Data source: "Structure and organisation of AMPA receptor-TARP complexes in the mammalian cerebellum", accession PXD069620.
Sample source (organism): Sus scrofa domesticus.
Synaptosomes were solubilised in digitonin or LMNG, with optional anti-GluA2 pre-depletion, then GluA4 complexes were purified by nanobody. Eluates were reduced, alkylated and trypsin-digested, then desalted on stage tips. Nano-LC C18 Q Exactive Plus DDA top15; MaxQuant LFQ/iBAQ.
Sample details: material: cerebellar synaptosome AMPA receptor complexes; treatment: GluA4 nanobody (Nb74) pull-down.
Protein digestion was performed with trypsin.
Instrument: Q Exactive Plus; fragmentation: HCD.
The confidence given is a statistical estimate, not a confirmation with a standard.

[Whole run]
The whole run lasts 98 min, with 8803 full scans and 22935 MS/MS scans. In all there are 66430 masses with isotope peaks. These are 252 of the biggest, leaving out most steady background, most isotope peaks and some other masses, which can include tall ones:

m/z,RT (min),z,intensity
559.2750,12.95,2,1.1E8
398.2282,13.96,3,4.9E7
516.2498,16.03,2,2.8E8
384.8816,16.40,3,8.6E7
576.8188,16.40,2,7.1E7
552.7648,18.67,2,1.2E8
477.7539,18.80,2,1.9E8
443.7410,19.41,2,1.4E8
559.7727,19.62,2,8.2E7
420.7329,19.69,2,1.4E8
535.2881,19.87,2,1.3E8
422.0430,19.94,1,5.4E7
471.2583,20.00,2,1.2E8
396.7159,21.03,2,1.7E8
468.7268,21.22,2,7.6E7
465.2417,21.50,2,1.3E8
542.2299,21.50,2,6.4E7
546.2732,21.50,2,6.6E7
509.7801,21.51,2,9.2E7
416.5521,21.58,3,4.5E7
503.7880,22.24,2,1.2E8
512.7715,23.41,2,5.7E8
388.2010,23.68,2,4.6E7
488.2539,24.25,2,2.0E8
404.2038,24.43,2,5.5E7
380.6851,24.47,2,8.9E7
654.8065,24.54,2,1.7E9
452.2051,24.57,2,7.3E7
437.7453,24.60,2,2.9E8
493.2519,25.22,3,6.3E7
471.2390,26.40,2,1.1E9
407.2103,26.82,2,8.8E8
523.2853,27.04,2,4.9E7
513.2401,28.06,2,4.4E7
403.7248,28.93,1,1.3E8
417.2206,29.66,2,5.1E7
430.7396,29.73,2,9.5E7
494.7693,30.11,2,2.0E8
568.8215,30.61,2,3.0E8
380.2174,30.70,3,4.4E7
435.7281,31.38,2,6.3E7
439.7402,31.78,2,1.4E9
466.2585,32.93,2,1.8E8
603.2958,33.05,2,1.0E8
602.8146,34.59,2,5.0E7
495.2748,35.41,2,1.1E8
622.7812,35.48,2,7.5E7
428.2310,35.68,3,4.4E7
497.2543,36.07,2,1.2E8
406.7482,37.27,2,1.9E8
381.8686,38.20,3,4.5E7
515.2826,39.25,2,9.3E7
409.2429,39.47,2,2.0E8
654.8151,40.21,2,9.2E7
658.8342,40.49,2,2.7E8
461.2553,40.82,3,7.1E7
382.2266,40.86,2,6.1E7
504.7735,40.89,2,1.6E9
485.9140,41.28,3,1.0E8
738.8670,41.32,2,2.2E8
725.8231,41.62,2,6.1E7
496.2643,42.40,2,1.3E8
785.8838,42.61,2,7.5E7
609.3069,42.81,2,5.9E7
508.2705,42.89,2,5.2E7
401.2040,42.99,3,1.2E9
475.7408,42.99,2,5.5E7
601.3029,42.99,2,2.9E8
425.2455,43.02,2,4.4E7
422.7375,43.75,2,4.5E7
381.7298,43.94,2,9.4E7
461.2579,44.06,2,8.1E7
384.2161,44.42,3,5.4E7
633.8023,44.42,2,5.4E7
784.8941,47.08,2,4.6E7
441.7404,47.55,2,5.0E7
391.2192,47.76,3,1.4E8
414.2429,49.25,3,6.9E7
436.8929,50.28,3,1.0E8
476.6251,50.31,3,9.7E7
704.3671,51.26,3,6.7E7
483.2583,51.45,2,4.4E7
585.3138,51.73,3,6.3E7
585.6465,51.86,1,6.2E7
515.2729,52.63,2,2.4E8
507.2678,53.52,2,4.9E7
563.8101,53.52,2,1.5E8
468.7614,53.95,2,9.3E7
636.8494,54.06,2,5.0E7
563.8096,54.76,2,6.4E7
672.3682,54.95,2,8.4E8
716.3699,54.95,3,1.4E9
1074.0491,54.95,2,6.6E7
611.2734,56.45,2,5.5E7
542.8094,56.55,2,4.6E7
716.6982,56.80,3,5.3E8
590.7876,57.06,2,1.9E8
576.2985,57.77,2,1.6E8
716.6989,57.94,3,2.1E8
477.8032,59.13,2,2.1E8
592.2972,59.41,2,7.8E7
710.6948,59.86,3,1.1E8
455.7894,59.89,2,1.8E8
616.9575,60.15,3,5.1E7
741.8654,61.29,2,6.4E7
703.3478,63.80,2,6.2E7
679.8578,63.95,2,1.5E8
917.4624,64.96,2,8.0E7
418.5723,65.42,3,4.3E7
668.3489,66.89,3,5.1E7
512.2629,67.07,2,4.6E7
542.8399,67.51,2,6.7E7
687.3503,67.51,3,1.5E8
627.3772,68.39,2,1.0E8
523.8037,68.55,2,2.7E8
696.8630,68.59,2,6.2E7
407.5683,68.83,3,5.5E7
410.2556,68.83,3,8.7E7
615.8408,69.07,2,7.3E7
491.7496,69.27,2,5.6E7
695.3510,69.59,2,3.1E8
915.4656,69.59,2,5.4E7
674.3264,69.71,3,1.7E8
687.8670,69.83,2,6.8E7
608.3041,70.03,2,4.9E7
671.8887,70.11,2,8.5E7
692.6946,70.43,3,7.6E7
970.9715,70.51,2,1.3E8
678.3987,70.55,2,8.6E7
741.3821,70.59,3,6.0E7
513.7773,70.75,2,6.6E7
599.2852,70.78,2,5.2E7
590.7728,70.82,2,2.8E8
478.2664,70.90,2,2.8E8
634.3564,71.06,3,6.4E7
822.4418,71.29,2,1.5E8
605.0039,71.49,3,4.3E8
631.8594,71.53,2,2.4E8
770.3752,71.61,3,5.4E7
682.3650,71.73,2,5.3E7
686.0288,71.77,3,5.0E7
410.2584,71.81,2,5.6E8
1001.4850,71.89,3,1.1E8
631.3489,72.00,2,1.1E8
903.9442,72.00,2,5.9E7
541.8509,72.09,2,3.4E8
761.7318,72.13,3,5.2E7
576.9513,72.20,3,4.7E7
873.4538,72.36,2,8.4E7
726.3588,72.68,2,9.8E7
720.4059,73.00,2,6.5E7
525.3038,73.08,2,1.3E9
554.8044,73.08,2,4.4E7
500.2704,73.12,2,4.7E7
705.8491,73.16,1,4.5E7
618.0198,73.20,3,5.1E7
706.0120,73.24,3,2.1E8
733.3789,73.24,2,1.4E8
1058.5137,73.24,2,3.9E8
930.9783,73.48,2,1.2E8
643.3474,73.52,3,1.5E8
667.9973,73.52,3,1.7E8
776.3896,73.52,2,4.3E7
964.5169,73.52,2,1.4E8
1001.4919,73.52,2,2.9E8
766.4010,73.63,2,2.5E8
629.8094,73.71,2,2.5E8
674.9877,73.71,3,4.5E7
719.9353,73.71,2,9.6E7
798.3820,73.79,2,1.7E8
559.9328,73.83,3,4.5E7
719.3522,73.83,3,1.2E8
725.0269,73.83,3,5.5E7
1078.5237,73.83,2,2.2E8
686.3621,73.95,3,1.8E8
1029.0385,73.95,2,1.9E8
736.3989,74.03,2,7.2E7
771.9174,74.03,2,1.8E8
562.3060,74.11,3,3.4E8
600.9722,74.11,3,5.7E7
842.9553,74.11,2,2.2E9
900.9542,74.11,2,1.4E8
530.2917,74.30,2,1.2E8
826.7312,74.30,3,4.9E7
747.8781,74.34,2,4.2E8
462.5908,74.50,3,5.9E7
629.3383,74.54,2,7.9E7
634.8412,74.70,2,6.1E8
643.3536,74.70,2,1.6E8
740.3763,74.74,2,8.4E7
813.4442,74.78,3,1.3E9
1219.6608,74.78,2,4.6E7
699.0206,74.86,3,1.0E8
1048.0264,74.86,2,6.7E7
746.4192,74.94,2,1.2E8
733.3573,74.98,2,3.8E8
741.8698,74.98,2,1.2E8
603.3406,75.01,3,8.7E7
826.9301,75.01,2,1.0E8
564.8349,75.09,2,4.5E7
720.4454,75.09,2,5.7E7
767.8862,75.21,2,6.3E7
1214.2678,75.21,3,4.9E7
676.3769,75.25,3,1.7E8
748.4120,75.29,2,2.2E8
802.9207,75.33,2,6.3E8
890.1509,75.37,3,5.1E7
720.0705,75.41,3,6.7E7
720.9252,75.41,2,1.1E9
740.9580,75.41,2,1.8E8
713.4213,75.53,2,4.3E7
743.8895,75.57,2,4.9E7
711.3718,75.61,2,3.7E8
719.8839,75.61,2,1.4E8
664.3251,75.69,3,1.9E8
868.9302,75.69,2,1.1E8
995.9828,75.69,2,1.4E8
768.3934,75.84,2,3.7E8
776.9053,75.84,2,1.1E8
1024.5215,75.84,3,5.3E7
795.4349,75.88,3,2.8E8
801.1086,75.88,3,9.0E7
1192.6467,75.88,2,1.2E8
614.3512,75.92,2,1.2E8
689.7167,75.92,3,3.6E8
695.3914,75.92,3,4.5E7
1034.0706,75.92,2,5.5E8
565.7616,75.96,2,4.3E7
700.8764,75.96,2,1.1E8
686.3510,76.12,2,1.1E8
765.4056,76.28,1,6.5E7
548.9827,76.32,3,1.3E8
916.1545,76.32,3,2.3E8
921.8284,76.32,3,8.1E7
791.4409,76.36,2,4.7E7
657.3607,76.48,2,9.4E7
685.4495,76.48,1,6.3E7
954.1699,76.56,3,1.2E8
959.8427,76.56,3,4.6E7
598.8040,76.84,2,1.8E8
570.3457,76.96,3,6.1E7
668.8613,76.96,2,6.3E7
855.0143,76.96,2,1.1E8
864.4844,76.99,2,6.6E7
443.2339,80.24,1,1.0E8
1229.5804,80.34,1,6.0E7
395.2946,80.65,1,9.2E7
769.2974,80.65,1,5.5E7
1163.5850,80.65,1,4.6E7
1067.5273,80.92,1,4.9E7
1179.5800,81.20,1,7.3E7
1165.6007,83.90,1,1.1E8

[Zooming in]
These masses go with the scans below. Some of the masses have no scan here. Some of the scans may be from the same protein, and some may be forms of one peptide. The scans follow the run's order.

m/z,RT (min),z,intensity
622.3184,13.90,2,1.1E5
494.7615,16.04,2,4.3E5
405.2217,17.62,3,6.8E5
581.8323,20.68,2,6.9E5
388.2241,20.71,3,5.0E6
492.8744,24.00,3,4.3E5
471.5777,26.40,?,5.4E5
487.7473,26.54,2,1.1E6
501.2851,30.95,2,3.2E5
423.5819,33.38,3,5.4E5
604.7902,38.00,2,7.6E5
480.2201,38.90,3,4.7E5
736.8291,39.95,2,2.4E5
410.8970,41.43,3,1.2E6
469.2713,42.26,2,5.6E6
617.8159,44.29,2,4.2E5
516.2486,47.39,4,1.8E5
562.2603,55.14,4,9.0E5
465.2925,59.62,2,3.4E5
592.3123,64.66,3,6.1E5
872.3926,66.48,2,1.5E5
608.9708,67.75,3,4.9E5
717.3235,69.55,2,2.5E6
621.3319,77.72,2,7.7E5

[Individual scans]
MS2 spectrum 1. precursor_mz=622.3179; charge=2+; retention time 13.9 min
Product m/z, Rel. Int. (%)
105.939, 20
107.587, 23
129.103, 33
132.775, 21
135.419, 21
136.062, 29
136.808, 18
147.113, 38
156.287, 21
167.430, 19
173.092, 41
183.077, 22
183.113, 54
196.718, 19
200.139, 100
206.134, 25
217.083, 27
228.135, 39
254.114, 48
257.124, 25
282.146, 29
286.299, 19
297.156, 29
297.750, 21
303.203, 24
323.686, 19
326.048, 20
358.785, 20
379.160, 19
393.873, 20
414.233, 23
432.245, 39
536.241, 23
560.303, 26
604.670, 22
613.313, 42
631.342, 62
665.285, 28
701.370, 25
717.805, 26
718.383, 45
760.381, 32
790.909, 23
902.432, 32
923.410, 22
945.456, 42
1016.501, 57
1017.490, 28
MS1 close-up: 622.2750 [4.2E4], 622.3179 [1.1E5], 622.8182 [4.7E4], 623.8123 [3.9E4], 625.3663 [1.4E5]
Peptide candidates: {"QVAGQEAQEGVK": "99%"}
Protein: Unique cartilage matrix-associated protein (A0A8D0NGB6)
Peak identities:
- 129.10: y1-H2O
- 147.11: y1
- 200.14: a2
- 228.14: b2
- 257.12: AGQ internal
- 282.15: b3-NH3
- 303.20: y3
- 414.23: y4-H2O
- 432.25: y4
- 560.30: y5
- 613.31: parent-H2O 2+
- 631.34: y6
- 760.38: y7
- 945.46: y9
- 1016.50: y10

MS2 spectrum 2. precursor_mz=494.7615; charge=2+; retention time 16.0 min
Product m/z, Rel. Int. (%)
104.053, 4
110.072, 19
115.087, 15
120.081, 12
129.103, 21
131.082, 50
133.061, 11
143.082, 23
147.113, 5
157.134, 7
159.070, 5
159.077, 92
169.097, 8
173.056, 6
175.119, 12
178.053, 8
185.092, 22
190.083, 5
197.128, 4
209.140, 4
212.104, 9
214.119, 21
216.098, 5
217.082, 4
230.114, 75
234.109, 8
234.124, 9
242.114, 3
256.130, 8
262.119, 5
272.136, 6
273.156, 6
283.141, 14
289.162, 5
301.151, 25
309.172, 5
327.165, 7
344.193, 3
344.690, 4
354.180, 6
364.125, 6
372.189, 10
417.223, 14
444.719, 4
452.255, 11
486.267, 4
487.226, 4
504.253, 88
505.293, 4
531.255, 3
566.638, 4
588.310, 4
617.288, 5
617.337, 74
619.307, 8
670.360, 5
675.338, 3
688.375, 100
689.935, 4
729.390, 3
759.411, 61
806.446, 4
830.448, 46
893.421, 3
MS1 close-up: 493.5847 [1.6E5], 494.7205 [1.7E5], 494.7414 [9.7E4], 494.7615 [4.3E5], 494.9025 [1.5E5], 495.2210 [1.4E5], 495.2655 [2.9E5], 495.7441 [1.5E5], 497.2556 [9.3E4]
Peptide candidates: {"SAAAALSQNR": "99%"}
Protein: Dolichyl-diphosphooligosaccharide--protein glycosyltransferase subunit 2 (RPN2, Q9GL01)
Peak identities:
- 115.09: AA-CO internal
- 131.08: a2
- 143.08: AA internal
- 159.08: b2
- 175.12: y1
- 212.10: b3-H2O
- 214.12: AAA internal
- 216.10: SQ internal
- 230.11: b3
- 272.14: y2-NH3
- 273.16: a4
- 283.14: b4-H2O
- 289.16: y2
- 301.15: b4
- 309.17: y5 2+
- 344.19: a5
- 344.69: y6 2+
- 354.18: b5-H2O
- 372.19: b5
- 417.22: y3
- 487.23: y4-NH3
- 504.25: y4
- 617.34: y5
- 670.36: y6-H2O
- 688.38: y6
- 759.41: y7
- 830.45: y8

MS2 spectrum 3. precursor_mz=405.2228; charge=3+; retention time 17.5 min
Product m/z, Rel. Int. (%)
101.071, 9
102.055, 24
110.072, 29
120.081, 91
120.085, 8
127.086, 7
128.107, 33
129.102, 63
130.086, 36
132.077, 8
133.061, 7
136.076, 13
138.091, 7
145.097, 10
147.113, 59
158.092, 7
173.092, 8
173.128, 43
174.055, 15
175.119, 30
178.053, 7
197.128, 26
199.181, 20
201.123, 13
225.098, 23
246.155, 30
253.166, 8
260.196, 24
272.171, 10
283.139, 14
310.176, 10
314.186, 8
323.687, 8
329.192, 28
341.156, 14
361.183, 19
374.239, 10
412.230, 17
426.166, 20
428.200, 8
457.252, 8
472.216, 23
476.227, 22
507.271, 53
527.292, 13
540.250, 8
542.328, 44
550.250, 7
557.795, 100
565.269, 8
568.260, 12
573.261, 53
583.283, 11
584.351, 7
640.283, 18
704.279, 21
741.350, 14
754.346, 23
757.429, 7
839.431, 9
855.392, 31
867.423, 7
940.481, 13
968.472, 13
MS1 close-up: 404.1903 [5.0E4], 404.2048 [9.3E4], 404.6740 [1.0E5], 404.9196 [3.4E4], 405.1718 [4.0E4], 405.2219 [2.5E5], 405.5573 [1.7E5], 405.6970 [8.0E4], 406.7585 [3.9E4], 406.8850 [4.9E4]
Peptide candidates: unassigned

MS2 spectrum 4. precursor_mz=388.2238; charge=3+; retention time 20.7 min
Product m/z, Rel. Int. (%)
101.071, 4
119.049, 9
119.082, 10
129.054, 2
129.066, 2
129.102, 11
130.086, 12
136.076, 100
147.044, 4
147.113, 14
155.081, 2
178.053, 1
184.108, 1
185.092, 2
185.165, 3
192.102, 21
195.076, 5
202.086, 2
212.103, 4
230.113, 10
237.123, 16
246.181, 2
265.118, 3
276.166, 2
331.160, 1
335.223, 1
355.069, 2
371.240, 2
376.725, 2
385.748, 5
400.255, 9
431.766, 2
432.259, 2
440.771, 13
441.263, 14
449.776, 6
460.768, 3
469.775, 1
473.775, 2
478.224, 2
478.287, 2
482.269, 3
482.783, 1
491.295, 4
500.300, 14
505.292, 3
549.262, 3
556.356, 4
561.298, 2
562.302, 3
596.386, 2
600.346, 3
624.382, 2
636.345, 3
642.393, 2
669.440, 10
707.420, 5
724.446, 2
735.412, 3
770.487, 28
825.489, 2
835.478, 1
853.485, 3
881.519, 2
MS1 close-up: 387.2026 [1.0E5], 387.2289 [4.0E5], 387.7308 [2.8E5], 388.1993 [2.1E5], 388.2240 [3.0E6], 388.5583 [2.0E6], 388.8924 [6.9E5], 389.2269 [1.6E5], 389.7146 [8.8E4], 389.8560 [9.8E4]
Peptide candidates: {"YTQTLRPGVK": "99%"}
Protein: Non-selective voltage-gated ion channel VDAC2 (VDAC2, Q9MZ15) (or a close relative)
Peak identities:
- 101.07: imm Q
- 129.10: y1-H2O
- 130.09: y1-NH3
- 136.08: imm Y
- 147.11: y1
- 155.08: PG internal
- 212.10: TQ-H2O internal
- 230.11: TQ internal
- 237.12: a2
- 246.18: y2
- 265.12: b2
- 331.16: TQT internal
- 335.22: y6 2+
- 371.24: TLR internal
- 385.75: y7 2+
- 400.26: y4
- 440.77: y8-H2O 2+
- 441.26: y8-NH3 2+
- 449.78: y8 2+
- 491.30: y9-H2O 2+
- 500.30: y9 2+
- 556.36: y5
- 669.44: y6
- 770.49: y7
- 881.52: y8-NH3

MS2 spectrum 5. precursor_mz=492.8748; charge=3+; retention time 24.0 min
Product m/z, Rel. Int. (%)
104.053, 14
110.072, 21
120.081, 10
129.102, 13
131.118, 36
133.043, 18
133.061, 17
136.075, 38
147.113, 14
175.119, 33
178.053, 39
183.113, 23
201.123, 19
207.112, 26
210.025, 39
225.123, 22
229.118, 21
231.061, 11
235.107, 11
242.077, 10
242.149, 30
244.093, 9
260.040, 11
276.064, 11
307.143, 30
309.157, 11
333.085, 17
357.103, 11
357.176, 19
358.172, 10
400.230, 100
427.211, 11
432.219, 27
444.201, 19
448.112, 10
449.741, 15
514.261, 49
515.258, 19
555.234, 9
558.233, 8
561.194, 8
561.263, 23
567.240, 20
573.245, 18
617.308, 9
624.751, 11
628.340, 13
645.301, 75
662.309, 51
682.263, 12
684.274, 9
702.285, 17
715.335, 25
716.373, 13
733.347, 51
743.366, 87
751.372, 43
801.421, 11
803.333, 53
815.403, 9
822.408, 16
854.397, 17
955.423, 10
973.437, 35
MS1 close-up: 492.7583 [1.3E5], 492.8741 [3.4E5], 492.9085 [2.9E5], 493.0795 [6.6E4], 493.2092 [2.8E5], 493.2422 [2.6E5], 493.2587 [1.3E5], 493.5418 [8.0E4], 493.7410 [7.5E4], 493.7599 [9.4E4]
Peptide candidates: {"LDDC[+57.0215]GLTEEHC[+57.0215]K": "99%"}
Protein: Ribonuclease inhibitor (RNH1, P10775)
Peak identities:
- 110.07: imm H
- 129.10: y1-H2O
- 133.04: imm C(cam)
- 147.11: y1
- 201.12: a2
- 229.12: b2
- 307.14: y2
- 333.09: DC[+57.0215]G internal
- 444.20: y3
- 448.11: DDC[+57.0215]G internal
- 555.23: y4-H2O
- 558.23: y9-H2O 2+
- 561.19: b5
- 567.24: y9 2+
- 573.25: y4
- 624.75: y10 2+
- 682.26: y11 2+
- 684.27: y5-H2O
- 702.29: y5
- 803.33: y6
- 955.42: y8-H2O
- 973.44: y8

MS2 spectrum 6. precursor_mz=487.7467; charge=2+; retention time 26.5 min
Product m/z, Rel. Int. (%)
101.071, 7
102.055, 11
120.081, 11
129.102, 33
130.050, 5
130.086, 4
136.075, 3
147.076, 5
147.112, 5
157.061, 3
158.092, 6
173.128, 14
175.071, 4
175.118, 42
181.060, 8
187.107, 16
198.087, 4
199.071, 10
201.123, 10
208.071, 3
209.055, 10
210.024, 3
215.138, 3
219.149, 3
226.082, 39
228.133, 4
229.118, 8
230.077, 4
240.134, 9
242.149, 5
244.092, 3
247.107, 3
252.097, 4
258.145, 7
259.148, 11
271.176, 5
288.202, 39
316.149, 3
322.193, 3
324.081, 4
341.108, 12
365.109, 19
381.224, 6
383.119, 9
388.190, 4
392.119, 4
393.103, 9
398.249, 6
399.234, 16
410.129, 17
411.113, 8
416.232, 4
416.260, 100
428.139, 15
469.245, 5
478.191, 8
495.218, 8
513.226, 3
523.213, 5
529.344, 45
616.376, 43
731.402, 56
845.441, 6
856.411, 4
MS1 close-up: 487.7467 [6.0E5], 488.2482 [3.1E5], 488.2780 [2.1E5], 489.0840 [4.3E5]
Peptide candidates: {"ENDSIQIR": "99%"}
Protein: Rho-associated protein kinase 2 (ROCK2, M3TYT0)
Peak identities:
- 101.07: imm Q
- 102.06: a1
- 158.09: y1-NH3
- 173.13: SI-CO internal
- 175.12: y1
- 201.12: SI internal
- 226.08: b2-H2O
- 230.08: ND internal
- 242.15: IQ internal
- 244.09: b2
- 271.18: y2-NH3
- 288.20: y2
- 316.15: DSI internal
- 341.11: b3-H2O
- 398.25: y3-H2O
- 399.23: y3-NH3
- 416.26: y3
- 428.14: b4-H2O
- 529.34: y4
- 616.38: y5
- 731.40: y6
- 845.44: y7

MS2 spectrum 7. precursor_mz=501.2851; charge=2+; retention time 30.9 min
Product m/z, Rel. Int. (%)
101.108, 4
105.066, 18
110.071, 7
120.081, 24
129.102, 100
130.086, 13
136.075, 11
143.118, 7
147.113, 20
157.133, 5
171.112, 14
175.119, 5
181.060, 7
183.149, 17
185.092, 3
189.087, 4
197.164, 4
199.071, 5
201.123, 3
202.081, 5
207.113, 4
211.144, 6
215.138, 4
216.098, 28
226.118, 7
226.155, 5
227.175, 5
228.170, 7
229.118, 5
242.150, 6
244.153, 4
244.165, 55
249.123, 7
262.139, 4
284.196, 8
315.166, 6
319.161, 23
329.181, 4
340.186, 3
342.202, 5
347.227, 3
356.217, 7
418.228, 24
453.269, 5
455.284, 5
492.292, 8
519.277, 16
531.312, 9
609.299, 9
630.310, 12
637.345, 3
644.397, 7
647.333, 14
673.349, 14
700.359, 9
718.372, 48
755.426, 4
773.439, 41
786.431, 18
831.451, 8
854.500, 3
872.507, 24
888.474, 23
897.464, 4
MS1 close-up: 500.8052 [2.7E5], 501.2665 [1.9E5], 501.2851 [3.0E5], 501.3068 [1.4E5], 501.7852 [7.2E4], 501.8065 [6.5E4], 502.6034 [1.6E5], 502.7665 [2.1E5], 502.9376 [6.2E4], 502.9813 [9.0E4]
Peptide candidates: unidentified

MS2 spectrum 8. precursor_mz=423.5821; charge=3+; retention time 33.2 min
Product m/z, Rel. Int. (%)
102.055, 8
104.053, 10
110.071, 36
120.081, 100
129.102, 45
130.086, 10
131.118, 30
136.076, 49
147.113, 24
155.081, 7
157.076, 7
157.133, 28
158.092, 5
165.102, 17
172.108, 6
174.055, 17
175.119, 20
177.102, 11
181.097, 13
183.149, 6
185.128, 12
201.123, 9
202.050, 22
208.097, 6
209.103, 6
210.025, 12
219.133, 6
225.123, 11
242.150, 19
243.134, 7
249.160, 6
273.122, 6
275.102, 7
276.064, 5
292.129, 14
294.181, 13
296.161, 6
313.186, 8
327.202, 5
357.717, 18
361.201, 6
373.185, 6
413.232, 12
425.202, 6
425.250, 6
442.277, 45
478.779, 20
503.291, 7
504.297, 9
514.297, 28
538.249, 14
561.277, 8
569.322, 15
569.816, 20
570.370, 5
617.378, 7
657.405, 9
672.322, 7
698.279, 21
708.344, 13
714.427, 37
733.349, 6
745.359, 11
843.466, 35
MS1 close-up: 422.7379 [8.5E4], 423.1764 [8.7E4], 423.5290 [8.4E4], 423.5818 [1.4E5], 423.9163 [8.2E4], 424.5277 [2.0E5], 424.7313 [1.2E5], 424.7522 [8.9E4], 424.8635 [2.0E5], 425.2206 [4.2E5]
Peptide candidates: {"LQALEGSKPGLR": "99%"}
Protein: Ribonuclease inhibitor (RNH1, P10775)
Peak identities:
- 102.06: imm E
- 158.09: y1-NH3
- 175.12: y1
- 225.12: b2-NH3
- 242.15: b2
- 296.16: b3-NH3
- 313.19: b3
- 357.72: y7 2+
- 413.23: y8-H2O 2+
- 425.25: y4-NH3
- 442.28: y4
- 478.78: y9 2+
- 514.30: y10 2+
- 569.32: y11-H2O 2+
- 569.82: y11-NH3 2+
- 570.37: y5
- 657.41: y6
- 714.43: y7
- 843.47: y8

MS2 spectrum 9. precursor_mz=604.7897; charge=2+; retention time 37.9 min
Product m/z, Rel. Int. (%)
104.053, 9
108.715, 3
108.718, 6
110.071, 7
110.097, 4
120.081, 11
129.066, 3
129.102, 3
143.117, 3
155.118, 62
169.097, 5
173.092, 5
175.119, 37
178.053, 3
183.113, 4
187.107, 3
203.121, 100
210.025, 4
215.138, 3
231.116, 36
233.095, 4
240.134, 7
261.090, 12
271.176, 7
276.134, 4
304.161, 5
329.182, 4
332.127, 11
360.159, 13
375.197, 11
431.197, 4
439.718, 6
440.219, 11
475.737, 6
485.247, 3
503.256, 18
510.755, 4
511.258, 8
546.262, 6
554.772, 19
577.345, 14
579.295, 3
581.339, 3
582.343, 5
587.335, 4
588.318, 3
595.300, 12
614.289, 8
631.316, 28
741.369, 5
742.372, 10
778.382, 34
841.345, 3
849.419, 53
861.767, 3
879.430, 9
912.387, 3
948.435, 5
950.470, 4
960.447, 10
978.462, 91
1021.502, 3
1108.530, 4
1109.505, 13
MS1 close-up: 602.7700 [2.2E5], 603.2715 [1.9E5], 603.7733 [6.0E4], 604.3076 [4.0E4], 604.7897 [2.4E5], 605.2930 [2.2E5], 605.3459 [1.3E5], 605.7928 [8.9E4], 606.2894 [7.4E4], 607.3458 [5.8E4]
Peptide candidates: {"VMEAFQQAER": "99%"}
Protein: 2-oxoisovalerate dehydrogenase subunit alpha (TMEM91, A0A8D1LSX8)
Peak identities:
- 104.05: imm M
- 120.08: imm F
- 175.12: y1
- 203.12: a2
- 231.12: b2
- 233.10: ME-CO internal
- 261.09: ME internal
- 276.13: FQ internal
- 304.16: y2
- 332.13: MEA internal
- 360.16: b3
- 375.20: y3
- 431.20: b4
- 485.25: y4-H2O
- 503.26: y4
- 614.29: y5-NH3
- 631.32: y5
- 778.38: y6
- 849.42: y7
- 960.45: y8-H2O
- 978.46: y8
- 1109.51: y9

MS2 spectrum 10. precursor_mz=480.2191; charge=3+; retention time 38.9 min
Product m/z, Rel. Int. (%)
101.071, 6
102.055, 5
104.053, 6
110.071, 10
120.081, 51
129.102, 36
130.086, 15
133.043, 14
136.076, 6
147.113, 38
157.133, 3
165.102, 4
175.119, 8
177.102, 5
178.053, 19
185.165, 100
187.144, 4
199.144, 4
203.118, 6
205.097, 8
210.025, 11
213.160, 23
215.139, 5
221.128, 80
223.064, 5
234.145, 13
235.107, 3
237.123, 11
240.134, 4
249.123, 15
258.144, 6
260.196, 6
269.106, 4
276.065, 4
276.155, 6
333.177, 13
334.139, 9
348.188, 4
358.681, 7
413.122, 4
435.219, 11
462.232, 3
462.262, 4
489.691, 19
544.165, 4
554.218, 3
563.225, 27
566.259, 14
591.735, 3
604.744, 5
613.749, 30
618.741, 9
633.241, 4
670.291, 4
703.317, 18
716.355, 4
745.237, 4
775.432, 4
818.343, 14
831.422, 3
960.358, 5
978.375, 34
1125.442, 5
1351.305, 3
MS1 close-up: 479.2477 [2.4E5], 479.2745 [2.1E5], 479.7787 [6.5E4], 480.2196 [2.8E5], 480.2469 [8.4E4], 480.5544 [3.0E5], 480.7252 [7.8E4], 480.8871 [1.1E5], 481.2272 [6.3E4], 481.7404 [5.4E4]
Peptide candidates: {"VITFC[+57.0215]DHMSNSK": "99%"}
Protein: Complement C1q C chain (C1QC, A0A286ZSJ7)
Peak identities:
- 104.05: imm M
- 110.07: imm H
- 120.08: imm F
- 129.10: y1-H2O
- 130.09: y1-NH3
- 133.04: imm C(cam)
- 147.11: y1
- 185.17: a2
- 187.14: IT-CO internal
- 213.16: b2
- 215.14: IT internal
- 221.13: TF-CO internal
- 234.15: y2
- 249.12: TF internal
- 269.11: HM internal
- 276.07: C[+57.0215]D internal
- 348.19: y3
- 413.12: C[+57.0215]DH internal
- 435.22: y4
- 489.69: y8 2+
- 544.17: C[+57.0215]DHM internal
- 554.22: y9-H2O 2+
- 563.23: y9 2+
- 566.26: y5
- 604.74: y10-H2O 2+
- 613.75: y10 2+
- 670.29: y11 2+
- 703.32: y6
- 818.34: y7
- 960.36: y8-H2O
- 978.38: y8
- 1125.44: y9

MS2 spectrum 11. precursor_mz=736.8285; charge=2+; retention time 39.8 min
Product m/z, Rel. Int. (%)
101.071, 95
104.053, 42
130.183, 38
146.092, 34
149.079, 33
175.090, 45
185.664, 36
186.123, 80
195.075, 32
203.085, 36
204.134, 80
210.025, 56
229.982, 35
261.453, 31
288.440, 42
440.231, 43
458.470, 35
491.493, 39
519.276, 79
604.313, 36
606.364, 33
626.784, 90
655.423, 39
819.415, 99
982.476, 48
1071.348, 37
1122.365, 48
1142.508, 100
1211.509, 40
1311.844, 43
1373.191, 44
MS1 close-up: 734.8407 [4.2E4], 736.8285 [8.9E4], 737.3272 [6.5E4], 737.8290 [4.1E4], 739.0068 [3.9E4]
Peptide candidates: {"MAQC[+57.0215]YSNVSDLGK": "99%"}
Protein: 2-oxoisovalerate dehydrogenase subunit alpha (TMEM91, A0A8D1LSX8)
Peak identities:
- 101.07: imm Q
- 104.05: imm M
- 175.09: a2
- 186.12: y2-H2O
- 203.09: b2
- 204.13: y2
- 519.28: y5
- 626.78: y11-H2O 2+
- 819.42: y8
- 982.48: y9
- 1142.51: y10

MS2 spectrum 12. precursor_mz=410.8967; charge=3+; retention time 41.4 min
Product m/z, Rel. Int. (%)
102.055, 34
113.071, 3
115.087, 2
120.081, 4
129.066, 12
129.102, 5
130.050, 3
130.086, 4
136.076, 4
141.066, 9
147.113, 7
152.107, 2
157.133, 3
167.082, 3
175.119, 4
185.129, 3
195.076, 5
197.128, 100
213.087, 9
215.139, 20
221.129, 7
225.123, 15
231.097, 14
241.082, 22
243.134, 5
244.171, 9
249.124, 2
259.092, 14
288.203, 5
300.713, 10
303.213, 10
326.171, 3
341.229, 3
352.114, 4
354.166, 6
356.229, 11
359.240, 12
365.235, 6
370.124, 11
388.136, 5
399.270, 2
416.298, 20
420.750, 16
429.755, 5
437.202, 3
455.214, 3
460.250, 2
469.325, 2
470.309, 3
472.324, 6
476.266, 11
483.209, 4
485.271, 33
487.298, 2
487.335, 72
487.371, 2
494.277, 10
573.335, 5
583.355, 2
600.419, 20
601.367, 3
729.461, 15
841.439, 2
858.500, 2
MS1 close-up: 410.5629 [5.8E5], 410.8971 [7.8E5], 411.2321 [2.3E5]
Peptide candidates: {"ELEEEIALRK via the M+1 peak": "99%"}
Protein: Rho-associated protein kinase 2 (ROCK2, M3TYT0)
Peak identities:
- 102.06: a1
- 129.10: y1-H2O
- 130.09: y1-NH3
- 147.11: y1
- 157.13: IA-CO internal
- 185.13: IA internal
- 215.14: a2
- 225.12: b2-H2O
- 231.10: EE-CO internal
- 241.08: EE-H2O internal
- 243.13: b2
- 244.17: y4 2+
- 259.09: EE internal
- 300.71: y5 2+
- 303.21: y2
- 341.23: ALR internal
- 354.17: b3-H2O
- 356.23: y6-H2O 2+
- 365.24: y6 2+
- 370.12: EEE-H2O internal
- 388.14: EEE internal
- 399.27: y3-NH3
- 416.30: y3
- 420.75: y7-H2O 2+
- 429.76: y7 2+
- 469.33: y4-H2O
- 470.31: y4-NH3
- 483.21: b4-H2O
- 485.27: y8-H2O 2+
- 487.34: y4
- 494.28: y8 2+
- 600.42: y5
- 729.46: y6
- 858.50: y7

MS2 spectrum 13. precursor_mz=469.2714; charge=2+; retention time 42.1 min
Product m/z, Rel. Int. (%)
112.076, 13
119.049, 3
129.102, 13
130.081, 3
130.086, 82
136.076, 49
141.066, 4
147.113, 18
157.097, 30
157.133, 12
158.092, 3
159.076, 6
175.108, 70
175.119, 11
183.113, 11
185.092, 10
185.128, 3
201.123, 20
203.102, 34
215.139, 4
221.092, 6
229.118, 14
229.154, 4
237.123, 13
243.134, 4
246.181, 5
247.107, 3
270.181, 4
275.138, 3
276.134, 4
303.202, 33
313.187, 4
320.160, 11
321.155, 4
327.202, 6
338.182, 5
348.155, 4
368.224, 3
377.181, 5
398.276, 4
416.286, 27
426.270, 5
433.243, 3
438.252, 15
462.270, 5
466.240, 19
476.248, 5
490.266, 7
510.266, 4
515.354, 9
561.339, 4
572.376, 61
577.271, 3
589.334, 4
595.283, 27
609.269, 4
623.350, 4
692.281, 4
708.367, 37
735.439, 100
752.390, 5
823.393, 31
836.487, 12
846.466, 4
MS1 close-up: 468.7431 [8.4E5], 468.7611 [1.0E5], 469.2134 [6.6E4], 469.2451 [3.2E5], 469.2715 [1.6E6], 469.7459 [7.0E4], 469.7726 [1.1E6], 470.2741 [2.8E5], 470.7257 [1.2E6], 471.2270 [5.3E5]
Peptide candidates: not identified

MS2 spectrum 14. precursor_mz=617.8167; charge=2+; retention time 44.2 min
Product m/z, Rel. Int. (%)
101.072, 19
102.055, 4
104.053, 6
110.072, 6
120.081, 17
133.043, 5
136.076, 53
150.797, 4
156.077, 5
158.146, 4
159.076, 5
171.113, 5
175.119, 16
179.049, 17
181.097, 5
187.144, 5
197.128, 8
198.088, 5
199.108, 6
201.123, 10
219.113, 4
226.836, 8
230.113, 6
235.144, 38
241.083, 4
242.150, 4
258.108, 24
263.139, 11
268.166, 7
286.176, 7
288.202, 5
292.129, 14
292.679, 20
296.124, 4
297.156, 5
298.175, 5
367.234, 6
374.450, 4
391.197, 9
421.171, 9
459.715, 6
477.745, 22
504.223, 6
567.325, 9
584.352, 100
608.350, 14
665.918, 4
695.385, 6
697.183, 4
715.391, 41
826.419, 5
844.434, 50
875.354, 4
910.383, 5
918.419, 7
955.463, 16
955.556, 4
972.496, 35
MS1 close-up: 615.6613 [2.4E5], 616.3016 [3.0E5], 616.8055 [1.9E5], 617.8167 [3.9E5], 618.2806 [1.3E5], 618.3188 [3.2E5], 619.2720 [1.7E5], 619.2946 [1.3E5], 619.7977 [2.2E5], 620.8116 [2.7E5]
Peptide candidates: {"VYQEMPAQLR": "99%"}
Protein: 2-oxoisovalerate dehydrogenase subunit alpha (TMEM91, A0A8D1LSX8)
Peak identities:
- 101.07: imm Q
- 102.06: imm E
- 104.05: imm M
- 136.08: imm Y
- 175.12: y1
- 230.11: QE-CO internal
- 235.14: a2
- 242.15: QL internal
- 258.11: QE internal
- 263.14: b2
- 288.20: y2
- 292.13: YQ internal
- 292.68: y5 2+
- 297.16: PAQ internal
- 391.20: b3
- 421.17: YQE internal
- 477.75: y8-H2O 2+
- 567.33: y5-NH3
- 584.35: y5
- 715.39: y6
- 826.42: y7-H2O
- 844.43: y7
- 955.46: y8-NH3
- 972.50: y8

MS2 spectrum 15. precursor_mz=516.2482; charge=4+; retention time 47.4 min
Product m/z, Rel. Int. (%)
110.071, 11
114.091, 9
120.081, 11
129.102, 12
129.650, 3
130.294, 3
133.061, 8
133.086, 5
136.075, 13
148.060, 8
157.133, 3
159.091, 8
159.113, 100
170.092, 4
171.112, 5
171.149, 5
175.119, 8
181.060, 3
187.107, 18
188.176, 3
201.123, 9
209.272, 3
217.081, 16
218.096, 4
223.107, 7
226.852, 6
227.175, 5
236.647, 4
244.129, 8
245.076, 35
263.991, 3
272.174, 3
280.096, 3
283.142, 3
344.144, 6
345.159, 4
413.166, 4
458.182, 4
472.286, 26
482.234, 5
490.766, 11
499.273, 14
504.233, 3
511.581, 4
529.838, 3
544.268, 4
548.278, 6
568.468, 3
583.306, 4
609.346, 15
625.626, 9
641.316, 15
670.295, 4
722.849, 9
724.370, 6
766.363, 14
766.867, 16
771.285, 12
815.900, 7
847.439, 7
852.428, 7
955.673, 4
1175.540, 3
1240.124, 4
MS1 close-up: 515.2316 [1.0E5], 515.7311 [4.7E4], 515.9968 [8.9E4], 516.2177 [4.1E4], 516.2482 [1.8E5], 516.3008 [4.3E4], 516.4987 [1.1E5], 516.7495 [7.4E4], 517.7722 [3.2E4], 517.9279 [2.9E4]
Peptide candidates: {"SVDEVSYWDKQDHPISR via the M+1 peak": "99%"}
Protein: 2-oxoisovalerate dehydrogenase subunit alpha (TMEM91, A0A8D1LSX8)
Peak identities:
- 110.07: imm H
- 136.08: imm Y
- 159.09: imm W
- 159.11: a2
- 175.12: y1
- 187.11: b2
- 201.12: IS internal
- 217.08: DE-CO internal
- 236.65: y4 2+
- 244.13: DK internal
- 245.08: DE internal
- 344.14: VDE internal
- 413.17: b4-H2O
- 472.29: y4
- 482.23: y11 3+
- 490.77: y8 2+
- 544.27: y13 3+
- 548.28: y9 2+
- 609.35: y5
- 625.63: y15 3+
- 641.32: y10 2+
- 722.85: y11 2+
- 724.37: y6
- 766.36: y12 2+
- 766.87: y12 2+ M+1
- 815.90: y13 2+
- 852.43: y7

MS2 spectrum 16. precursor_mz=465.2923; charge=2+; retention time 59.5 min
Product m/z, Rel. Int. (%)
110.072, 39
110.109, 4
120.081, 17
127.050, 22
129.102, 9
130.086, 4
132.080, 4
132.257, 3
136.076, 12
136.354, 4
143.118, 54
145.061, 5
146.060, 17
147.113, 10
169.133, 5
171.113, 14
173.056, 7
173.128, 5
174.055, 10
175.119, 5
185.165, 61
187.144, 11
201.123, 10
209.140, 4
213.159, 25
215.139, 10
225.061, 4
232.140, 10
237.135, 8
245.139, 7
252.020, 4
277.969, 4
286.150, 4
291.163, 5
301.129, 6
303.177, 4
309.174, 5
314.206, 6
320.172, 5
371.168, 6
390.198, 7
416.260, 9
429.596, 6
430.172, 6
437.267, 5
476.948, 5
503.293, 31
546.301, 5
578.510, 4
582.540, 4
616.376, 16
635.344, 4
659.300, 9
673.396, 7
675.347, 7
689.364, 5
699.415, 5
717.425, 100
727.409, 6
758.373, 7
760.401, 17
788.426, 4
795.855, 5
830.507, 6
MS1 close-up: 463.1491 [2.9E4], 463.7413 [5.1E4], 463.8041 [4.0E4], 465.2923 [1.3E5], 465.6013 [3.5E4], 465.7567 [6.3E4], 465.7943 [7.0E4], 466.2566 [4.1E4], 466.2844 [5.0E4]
Peptide candidates: {"VITLSLAGR": "99%"}
Protein: Copine-2 (A0A8D2A7L6)
Peak identities:
- 175.12: y1
- 185.17: a2
- 213.16: b2
- 232.14: y2
- 286.15: y3-NH3
- 303.18: y3
- 314.21: b3
- 416.26: y4
- 503.29: y5
- 616.38: y6
- 699.42: y7-H2O
- 717.43: y7
- 830.51: y8

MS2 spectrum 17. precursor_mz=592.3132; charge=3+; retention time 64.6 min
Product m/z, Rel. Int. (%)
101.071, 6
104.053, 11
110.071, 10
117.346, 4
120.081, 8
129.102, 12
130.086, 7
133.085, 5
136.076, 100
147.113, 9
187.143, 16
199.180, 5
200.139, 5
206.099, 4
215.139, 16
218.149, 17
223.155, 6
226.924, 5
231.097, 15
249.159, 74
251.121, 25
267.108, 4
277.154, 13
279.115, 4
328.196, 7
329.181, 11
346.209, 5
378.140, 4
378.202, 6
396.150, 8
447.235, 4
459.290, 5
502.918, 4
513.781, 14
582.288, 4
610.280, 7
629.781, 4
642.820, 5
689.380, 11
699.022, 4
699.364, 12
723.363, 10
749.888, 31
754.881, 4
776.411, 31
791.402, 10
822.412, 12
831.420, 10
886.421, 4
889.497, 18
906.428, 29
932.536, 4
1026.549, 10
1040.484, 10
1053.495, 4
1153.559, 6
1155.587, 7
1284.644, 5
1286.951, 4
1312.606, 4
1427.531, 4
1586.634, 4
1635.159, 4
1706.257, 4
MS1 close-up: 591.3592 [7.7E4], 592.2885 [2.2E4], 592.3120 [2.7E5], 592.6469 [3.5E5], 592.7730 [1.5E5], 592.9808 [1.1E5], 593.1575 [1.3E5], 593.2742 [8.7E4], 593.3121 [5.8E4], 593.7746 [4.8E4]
Peptide candidates: {"LYTLEEHLSTEIQAK": "99%"}
Protein: Rho-associated protein kinase 2 (ROCK2, M3TYT0)
Peak identities:
- 101.07: imm Q
- 110.07: imm H
- 129.10: y1-H2O
- 130.09: y1-NH3
- 136.08: imm Y
- 147.11: y1
- 187.14: TL-CO internal
- 200.14: y2-H2O
- 215.14: TL internal
- 218.15: y2
- 231.10: TE internal
- 249.16: a2
- 267.11: EH internal
- 277.15: b2
- 328.20: y3-H2O
- 329.18: y3-NH3
- 346.21: y3
- 378.14: EEH-H2O internal
- 378.20: b3
- 396.15: EEH internal
- 459.29: y4
- 513.78: y9 2+
- 642.82: y11 2+
- 689.38: y6
- 699.36: y12 2+
- 749.89: y13 2+
- 776.41: y7
- 822.41: y14-H2O 2+
- 831.42: y14 2+
- 886.42: b7
- 889.50: y8
- 1026.55: y9
- 1155.59: y10
- 1284.64: y11

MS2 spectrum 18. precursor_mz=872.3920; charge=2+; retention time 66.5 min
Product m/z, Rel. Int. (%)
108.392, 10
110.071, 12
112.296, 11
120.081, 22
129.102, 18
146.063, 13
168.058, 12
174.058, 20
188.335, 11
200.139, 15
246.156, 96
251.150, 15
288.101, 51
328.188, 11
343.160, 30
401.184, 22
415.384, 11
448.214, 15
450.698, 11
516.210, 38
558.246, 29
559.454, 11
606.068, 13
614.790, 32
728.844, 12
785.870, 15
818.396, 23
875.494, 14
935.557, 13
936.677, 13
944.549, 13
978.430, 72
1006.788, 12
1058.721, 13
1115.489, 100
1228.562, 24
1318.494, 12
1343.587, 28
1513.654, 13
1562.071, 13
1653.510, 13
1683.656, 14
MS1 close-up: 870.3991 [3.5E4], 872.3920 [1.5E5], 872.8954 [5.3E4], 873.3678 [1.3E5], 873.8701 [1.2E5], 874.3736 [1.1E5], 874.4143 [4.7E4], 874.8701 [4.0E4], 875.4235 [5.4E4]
Peptide candidates: {"[+42.0106]-MNLDIHC[+57.0215]EQLSDAR": "99%"}
Protein: Ribonuclease inhibitor (RNH1, P10775)
Peak identities:
- 110.07: imm H
- 146.06: a1
- 174.06: b1
- 246.16: y2
- 251.15: IH internal
- 288.10: b2
- 343.16: NLD internal
- 401.18: b3
- 448.21: y4
- 516.21: b4
- 558.25: y9 2+
- 614.79: y10 2+
- 728.84: y12 2+
- 785.87: y13 2+
- 818.40: y7
- 978.43: y8
- 1115.49: y9
- 1228.56: y10
- 1343.59: y11

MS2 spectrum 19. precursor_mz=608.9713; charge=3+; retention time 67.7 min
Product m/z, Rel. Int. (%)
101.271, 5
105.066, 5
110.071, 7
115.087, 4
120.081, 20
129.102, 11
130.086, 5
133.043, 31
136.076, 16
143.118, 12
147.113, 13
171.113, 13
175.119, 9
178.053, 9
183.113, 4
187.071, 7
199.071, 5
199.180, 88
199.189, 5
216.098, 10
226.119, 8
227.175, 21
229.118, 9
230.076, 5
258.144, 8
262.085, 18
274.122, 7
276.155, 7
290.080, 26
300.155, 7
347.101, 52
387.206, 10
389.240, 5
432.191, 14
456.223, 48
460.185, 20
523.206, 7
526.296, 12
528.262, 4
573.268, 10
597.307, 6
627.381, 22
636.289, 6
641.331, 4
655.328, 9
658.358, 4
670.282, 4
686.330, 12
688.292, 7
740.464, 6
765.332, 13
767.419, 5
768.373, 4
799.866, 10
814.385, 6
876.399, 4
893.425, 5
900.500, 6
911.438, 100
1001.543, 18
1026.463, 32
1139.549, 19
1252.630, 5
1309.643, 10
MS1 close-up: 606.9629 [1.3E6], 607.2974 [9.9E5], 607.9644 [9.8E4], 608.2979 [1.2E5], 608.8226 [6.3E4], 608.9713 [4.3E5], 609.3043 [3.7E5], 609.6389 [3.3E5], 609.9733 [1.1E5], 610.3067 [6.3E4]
Peptide candidates: {"LLC[+57.0215]EGLLDPQC[+57.0215]HLEK": "99%"}
Protein: Ribonuclease inhibitor (RNH1, P10775)
Peak identities:
- 110.07: imm H
- 129.10: y1-H2O
- 130.09: y1-NH3
- 133.04: imm C(cam)
- 143.12: GL-CO internal
- 147.11: y1
- 171.11: GL internal
- 187.07: EG internal
- 199.18: a2
- 226.12: PQ internal
- 227.18: b2
- 229.12: LD internal
- 258.14: y2-H2O
- 262.09: C[+57.0215]E-CO internal
- 274.12: LC[+57.0215] internal
- 276.16: y2
- 290.08: C[+57.0215]E internal
- 300.16: EGL internal
- 347.10: C[+57.0215]EG internal
- 387.21: b3
- 389.24: y3
- 456.22: y7 2+
- 460.19: LC[+57.0215]EG internal
- 523.21: PQC[+57.0215]H internal
- 526.30: y4
- 573.27: b5
- 636.29: PQC[+57.0215]HL internal
- 655.33: y11 2+
- 686.33: y5
- 765.33: PQC[+57.0215]HLE internal
- 799.87: y13 2+
- 814.39: y6
- 893.43: y7-H2O
- 911.44: y7
- 1026.46: y8
- 1139.55: y9
- 1252.63: y10
- 1309.64: y11

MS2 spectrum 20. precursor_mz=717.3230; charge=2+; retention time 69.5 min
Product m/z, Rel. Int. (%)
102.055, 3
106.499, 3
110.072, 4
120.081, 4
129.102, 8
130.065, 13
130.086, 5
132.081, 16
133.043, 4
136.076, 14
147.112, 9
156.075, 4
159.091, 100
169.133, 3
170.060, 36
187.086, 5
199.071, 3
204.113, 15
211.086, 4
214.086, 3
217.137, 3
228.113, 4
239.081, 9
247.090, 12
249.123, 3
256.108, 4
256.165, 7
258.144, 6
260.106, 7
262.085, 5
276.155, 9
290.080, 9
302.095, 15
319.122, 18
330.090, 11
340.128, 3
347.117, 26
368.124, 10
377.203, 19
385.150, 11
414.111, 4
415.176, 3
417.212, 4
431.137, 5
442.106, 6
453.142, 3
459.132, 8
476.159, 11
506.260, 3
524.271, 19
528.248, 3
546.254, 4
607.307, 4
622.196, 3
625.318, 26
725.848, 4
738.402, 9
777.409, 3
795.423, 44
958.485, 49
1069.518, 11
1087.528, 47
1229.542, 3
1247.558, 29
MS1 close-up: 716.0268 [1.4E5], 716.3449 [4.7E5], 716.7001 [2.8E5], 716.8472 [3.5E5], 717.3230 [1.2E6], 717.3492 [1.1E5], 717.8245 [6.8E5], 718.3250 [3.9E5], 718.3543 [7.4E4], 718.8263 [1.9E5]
Peptide candidates: {"WC[+57.0215]EYGLTFTEK": "99%"}
Protein: Non-selective voltage-gated ion channel VDAC2 (VDAC2, Q9MZ15)
Peak identities:
- 102.06: imm E
- 120.08: imm F
- 129.10: y1-H2O
- 130.09: y1-NH3
- 133.04: imm C(cam)
- 136.08: imm Y
- 147.11: y1
- 159.09: imm W
- 249.12: TF internal
- 258.14: y2-H2O
- 262.09: C[+57.0215]E-CO internal
- 276.16: y2
- 290.08: C[+57.0215]E internal
- 319.12: a2
- 347.12: b2
- 377.20: y3
- 453.14: C[+57.0215]EY internal
- 476.16: b3
- 506.26: y4-H2O
- 524.27: y4
- 607.31: y5-H2O
- 625.32: y5
- 738.40: y6
- 777.41: y7-H2O
- 795.42: y7
- 958.49: y8
- 1069.52: y9-H2O
- 1087.53: y9
- 1229.54: y10-H2O
- 1247.56: y10

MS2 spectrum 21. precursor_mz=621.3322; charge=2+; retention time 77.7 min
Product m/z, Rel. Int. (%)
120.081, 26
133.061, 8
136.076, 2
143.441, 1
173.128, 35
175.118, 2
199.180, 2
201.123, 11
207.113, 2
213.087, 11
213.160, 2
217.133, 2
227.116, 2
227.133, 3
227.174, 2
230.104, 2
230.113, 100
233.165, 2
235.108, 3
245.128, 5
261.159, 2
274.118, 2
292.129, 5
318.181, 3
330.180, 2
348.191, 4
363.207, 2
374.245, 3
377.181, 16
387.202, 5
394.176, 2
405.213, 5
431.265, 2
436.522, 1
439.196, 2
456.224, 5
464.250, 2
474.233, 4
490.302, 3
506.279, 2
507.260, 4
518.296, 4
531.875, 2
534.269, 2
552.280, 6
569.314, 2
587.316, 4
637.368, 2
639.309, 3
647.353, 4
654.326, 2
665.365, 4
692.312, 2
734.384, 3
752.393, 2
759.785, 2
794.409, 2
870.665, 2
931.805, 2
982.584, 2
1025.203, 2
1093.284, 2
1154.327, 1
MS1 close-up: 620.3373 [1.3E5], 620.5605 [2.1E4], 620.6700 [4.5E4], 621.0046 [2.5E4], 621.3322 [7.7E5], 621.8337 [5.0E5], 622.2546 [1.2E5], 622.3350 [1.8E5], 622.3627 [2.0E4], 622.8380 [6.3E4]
Peptide candidates: {"SIFSGFLLFPN": "95%"}
Protein: Complement C1q C chain (C1QC, A0A286ZSJ7)
Peak identities:
- 120.08: imm F
- 133.06: y1
- 173.13: a2
- 199.18: LL-CO internal
- 201.12: b2
- 207.11: FS-CO internal
- 213.09: y2-NH3
- 217.13: FP-CO internal
- 227.17: LL internal
- 230.11: y2
- 233.17: IF-CO internal
- 235.11: FS internal
- 245.13: FP internal
- 261.16: IF internal
- 274.12: FSG-H2O internal
- 292.13: FSG internal
- 318.18: GFL internal
- 330.18: b3-H2O
- 348.19: b3
- 374.25: FLL internal
- 377.18: y3
- 405.21: IFSG internal
- 431.27: GFLL internal
- 439.20: FSGF internal
- 474.23: b5-H2O
- 639.31: b6
- 734.38: b7-H2O
- 752.39: b7

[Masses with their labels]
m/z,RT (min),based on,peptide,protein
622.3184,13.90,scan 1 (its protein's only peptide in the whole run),QVAGQEAQEGVK,Unique cartilage matrix-associated protein (A0A8D0NGB6) (rests on one peptide)
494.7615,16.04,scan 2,SAAAALSQNR,RPN2
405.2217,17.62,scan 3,unassigned,-
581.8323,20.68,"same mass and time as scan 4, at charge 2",YTQTLRPGVK,VDAC2 (or a close relative)
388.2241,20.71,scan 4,YTQTLRPGVK,VDAC2 (or a close relative)
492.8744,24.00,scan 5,LDDC[+57.0215]GLTEEHC[+57.0215]K,RNH1
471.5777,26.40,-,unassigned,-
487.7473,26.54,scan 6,ENDSIQIR,ROCK2
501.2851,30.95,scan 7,unassigned,-
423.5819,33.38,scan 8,LQALEGSKPGLR,RNH1
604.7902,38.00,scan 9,VMEAFQQAER,TMEM91
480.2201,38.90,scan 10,VITFC[+57.0215]DHMSNSK,C1QC
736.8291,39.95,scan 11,MAQC[+57.0215]YSNVSDLGK,TMEM91
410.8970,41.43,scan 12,ELEEEIALRK via the M+1 peak,ROCK2
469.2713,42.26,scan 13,unassigned,-
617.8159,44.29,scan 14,VYQEMPAQLR,TMEM91
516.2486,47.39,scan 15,SVDEVSYWDKQDHPISR via the M+1 peak,TMEM91
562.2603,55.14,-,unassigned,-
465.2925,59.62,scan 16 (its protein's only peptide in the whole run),VITLSLAGR,Copine-2 (A0A8D2A7L6) (rests on one peptide)
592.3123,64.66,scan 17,LYTLEEHLSTEIQAK,ROCK2
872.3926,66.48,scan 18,[+42.0106]-MNLDIHC[+57.0215]EQLSDAR,RNH1
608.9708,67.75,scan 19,LLC[+57.0215]EGLLDPQC[+57.0215]HLEK,RNH1
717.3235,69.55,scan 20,WC[+57.0215]EYGLTFTEK,VDAC2
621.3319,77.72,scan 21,SIFSGFLLFPN,C1QC

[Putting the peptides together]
- Scans 4 and 20: 2 peptides of Non-selective voltage-gated ion channel VDAC2 (VDAC2, Q9MZ15). These scans cover residues 75-85 and 258-267 of its 294 residues. 1 of the peptides could also come from a close relative.
- Scans 5, 8, 18 and 19: 4 peptides of Ribonuclease inhibitor (RNH1, P10775). These scans cover residues 1-14, 30-41, 127-141 and 442-453 of its 456 residues.
- Scans 6, 12 and 17: 3 peptides of Rho-associated protein kinase 2 (ROCK2, M3TYT0). These scans cover residues 430-437, 449-463 and 483-492 of its 1388 residues.
- Scans 9, 11, 14 and 15: 4 peptides of 2-oxoisovalerate dehydrogenase subunit alpha (TMEM91, A0A8D1LSX8). These scans cover residues 292-304, 464-480, 507-516 and 529-538 of its 562 residues.
- Scans 10 and 21: 2 peptides of Complement C1q C chain (C1QC, A0A286ZSJ7). These scans cover residues 189-200 and 235-245 of its 245 residues.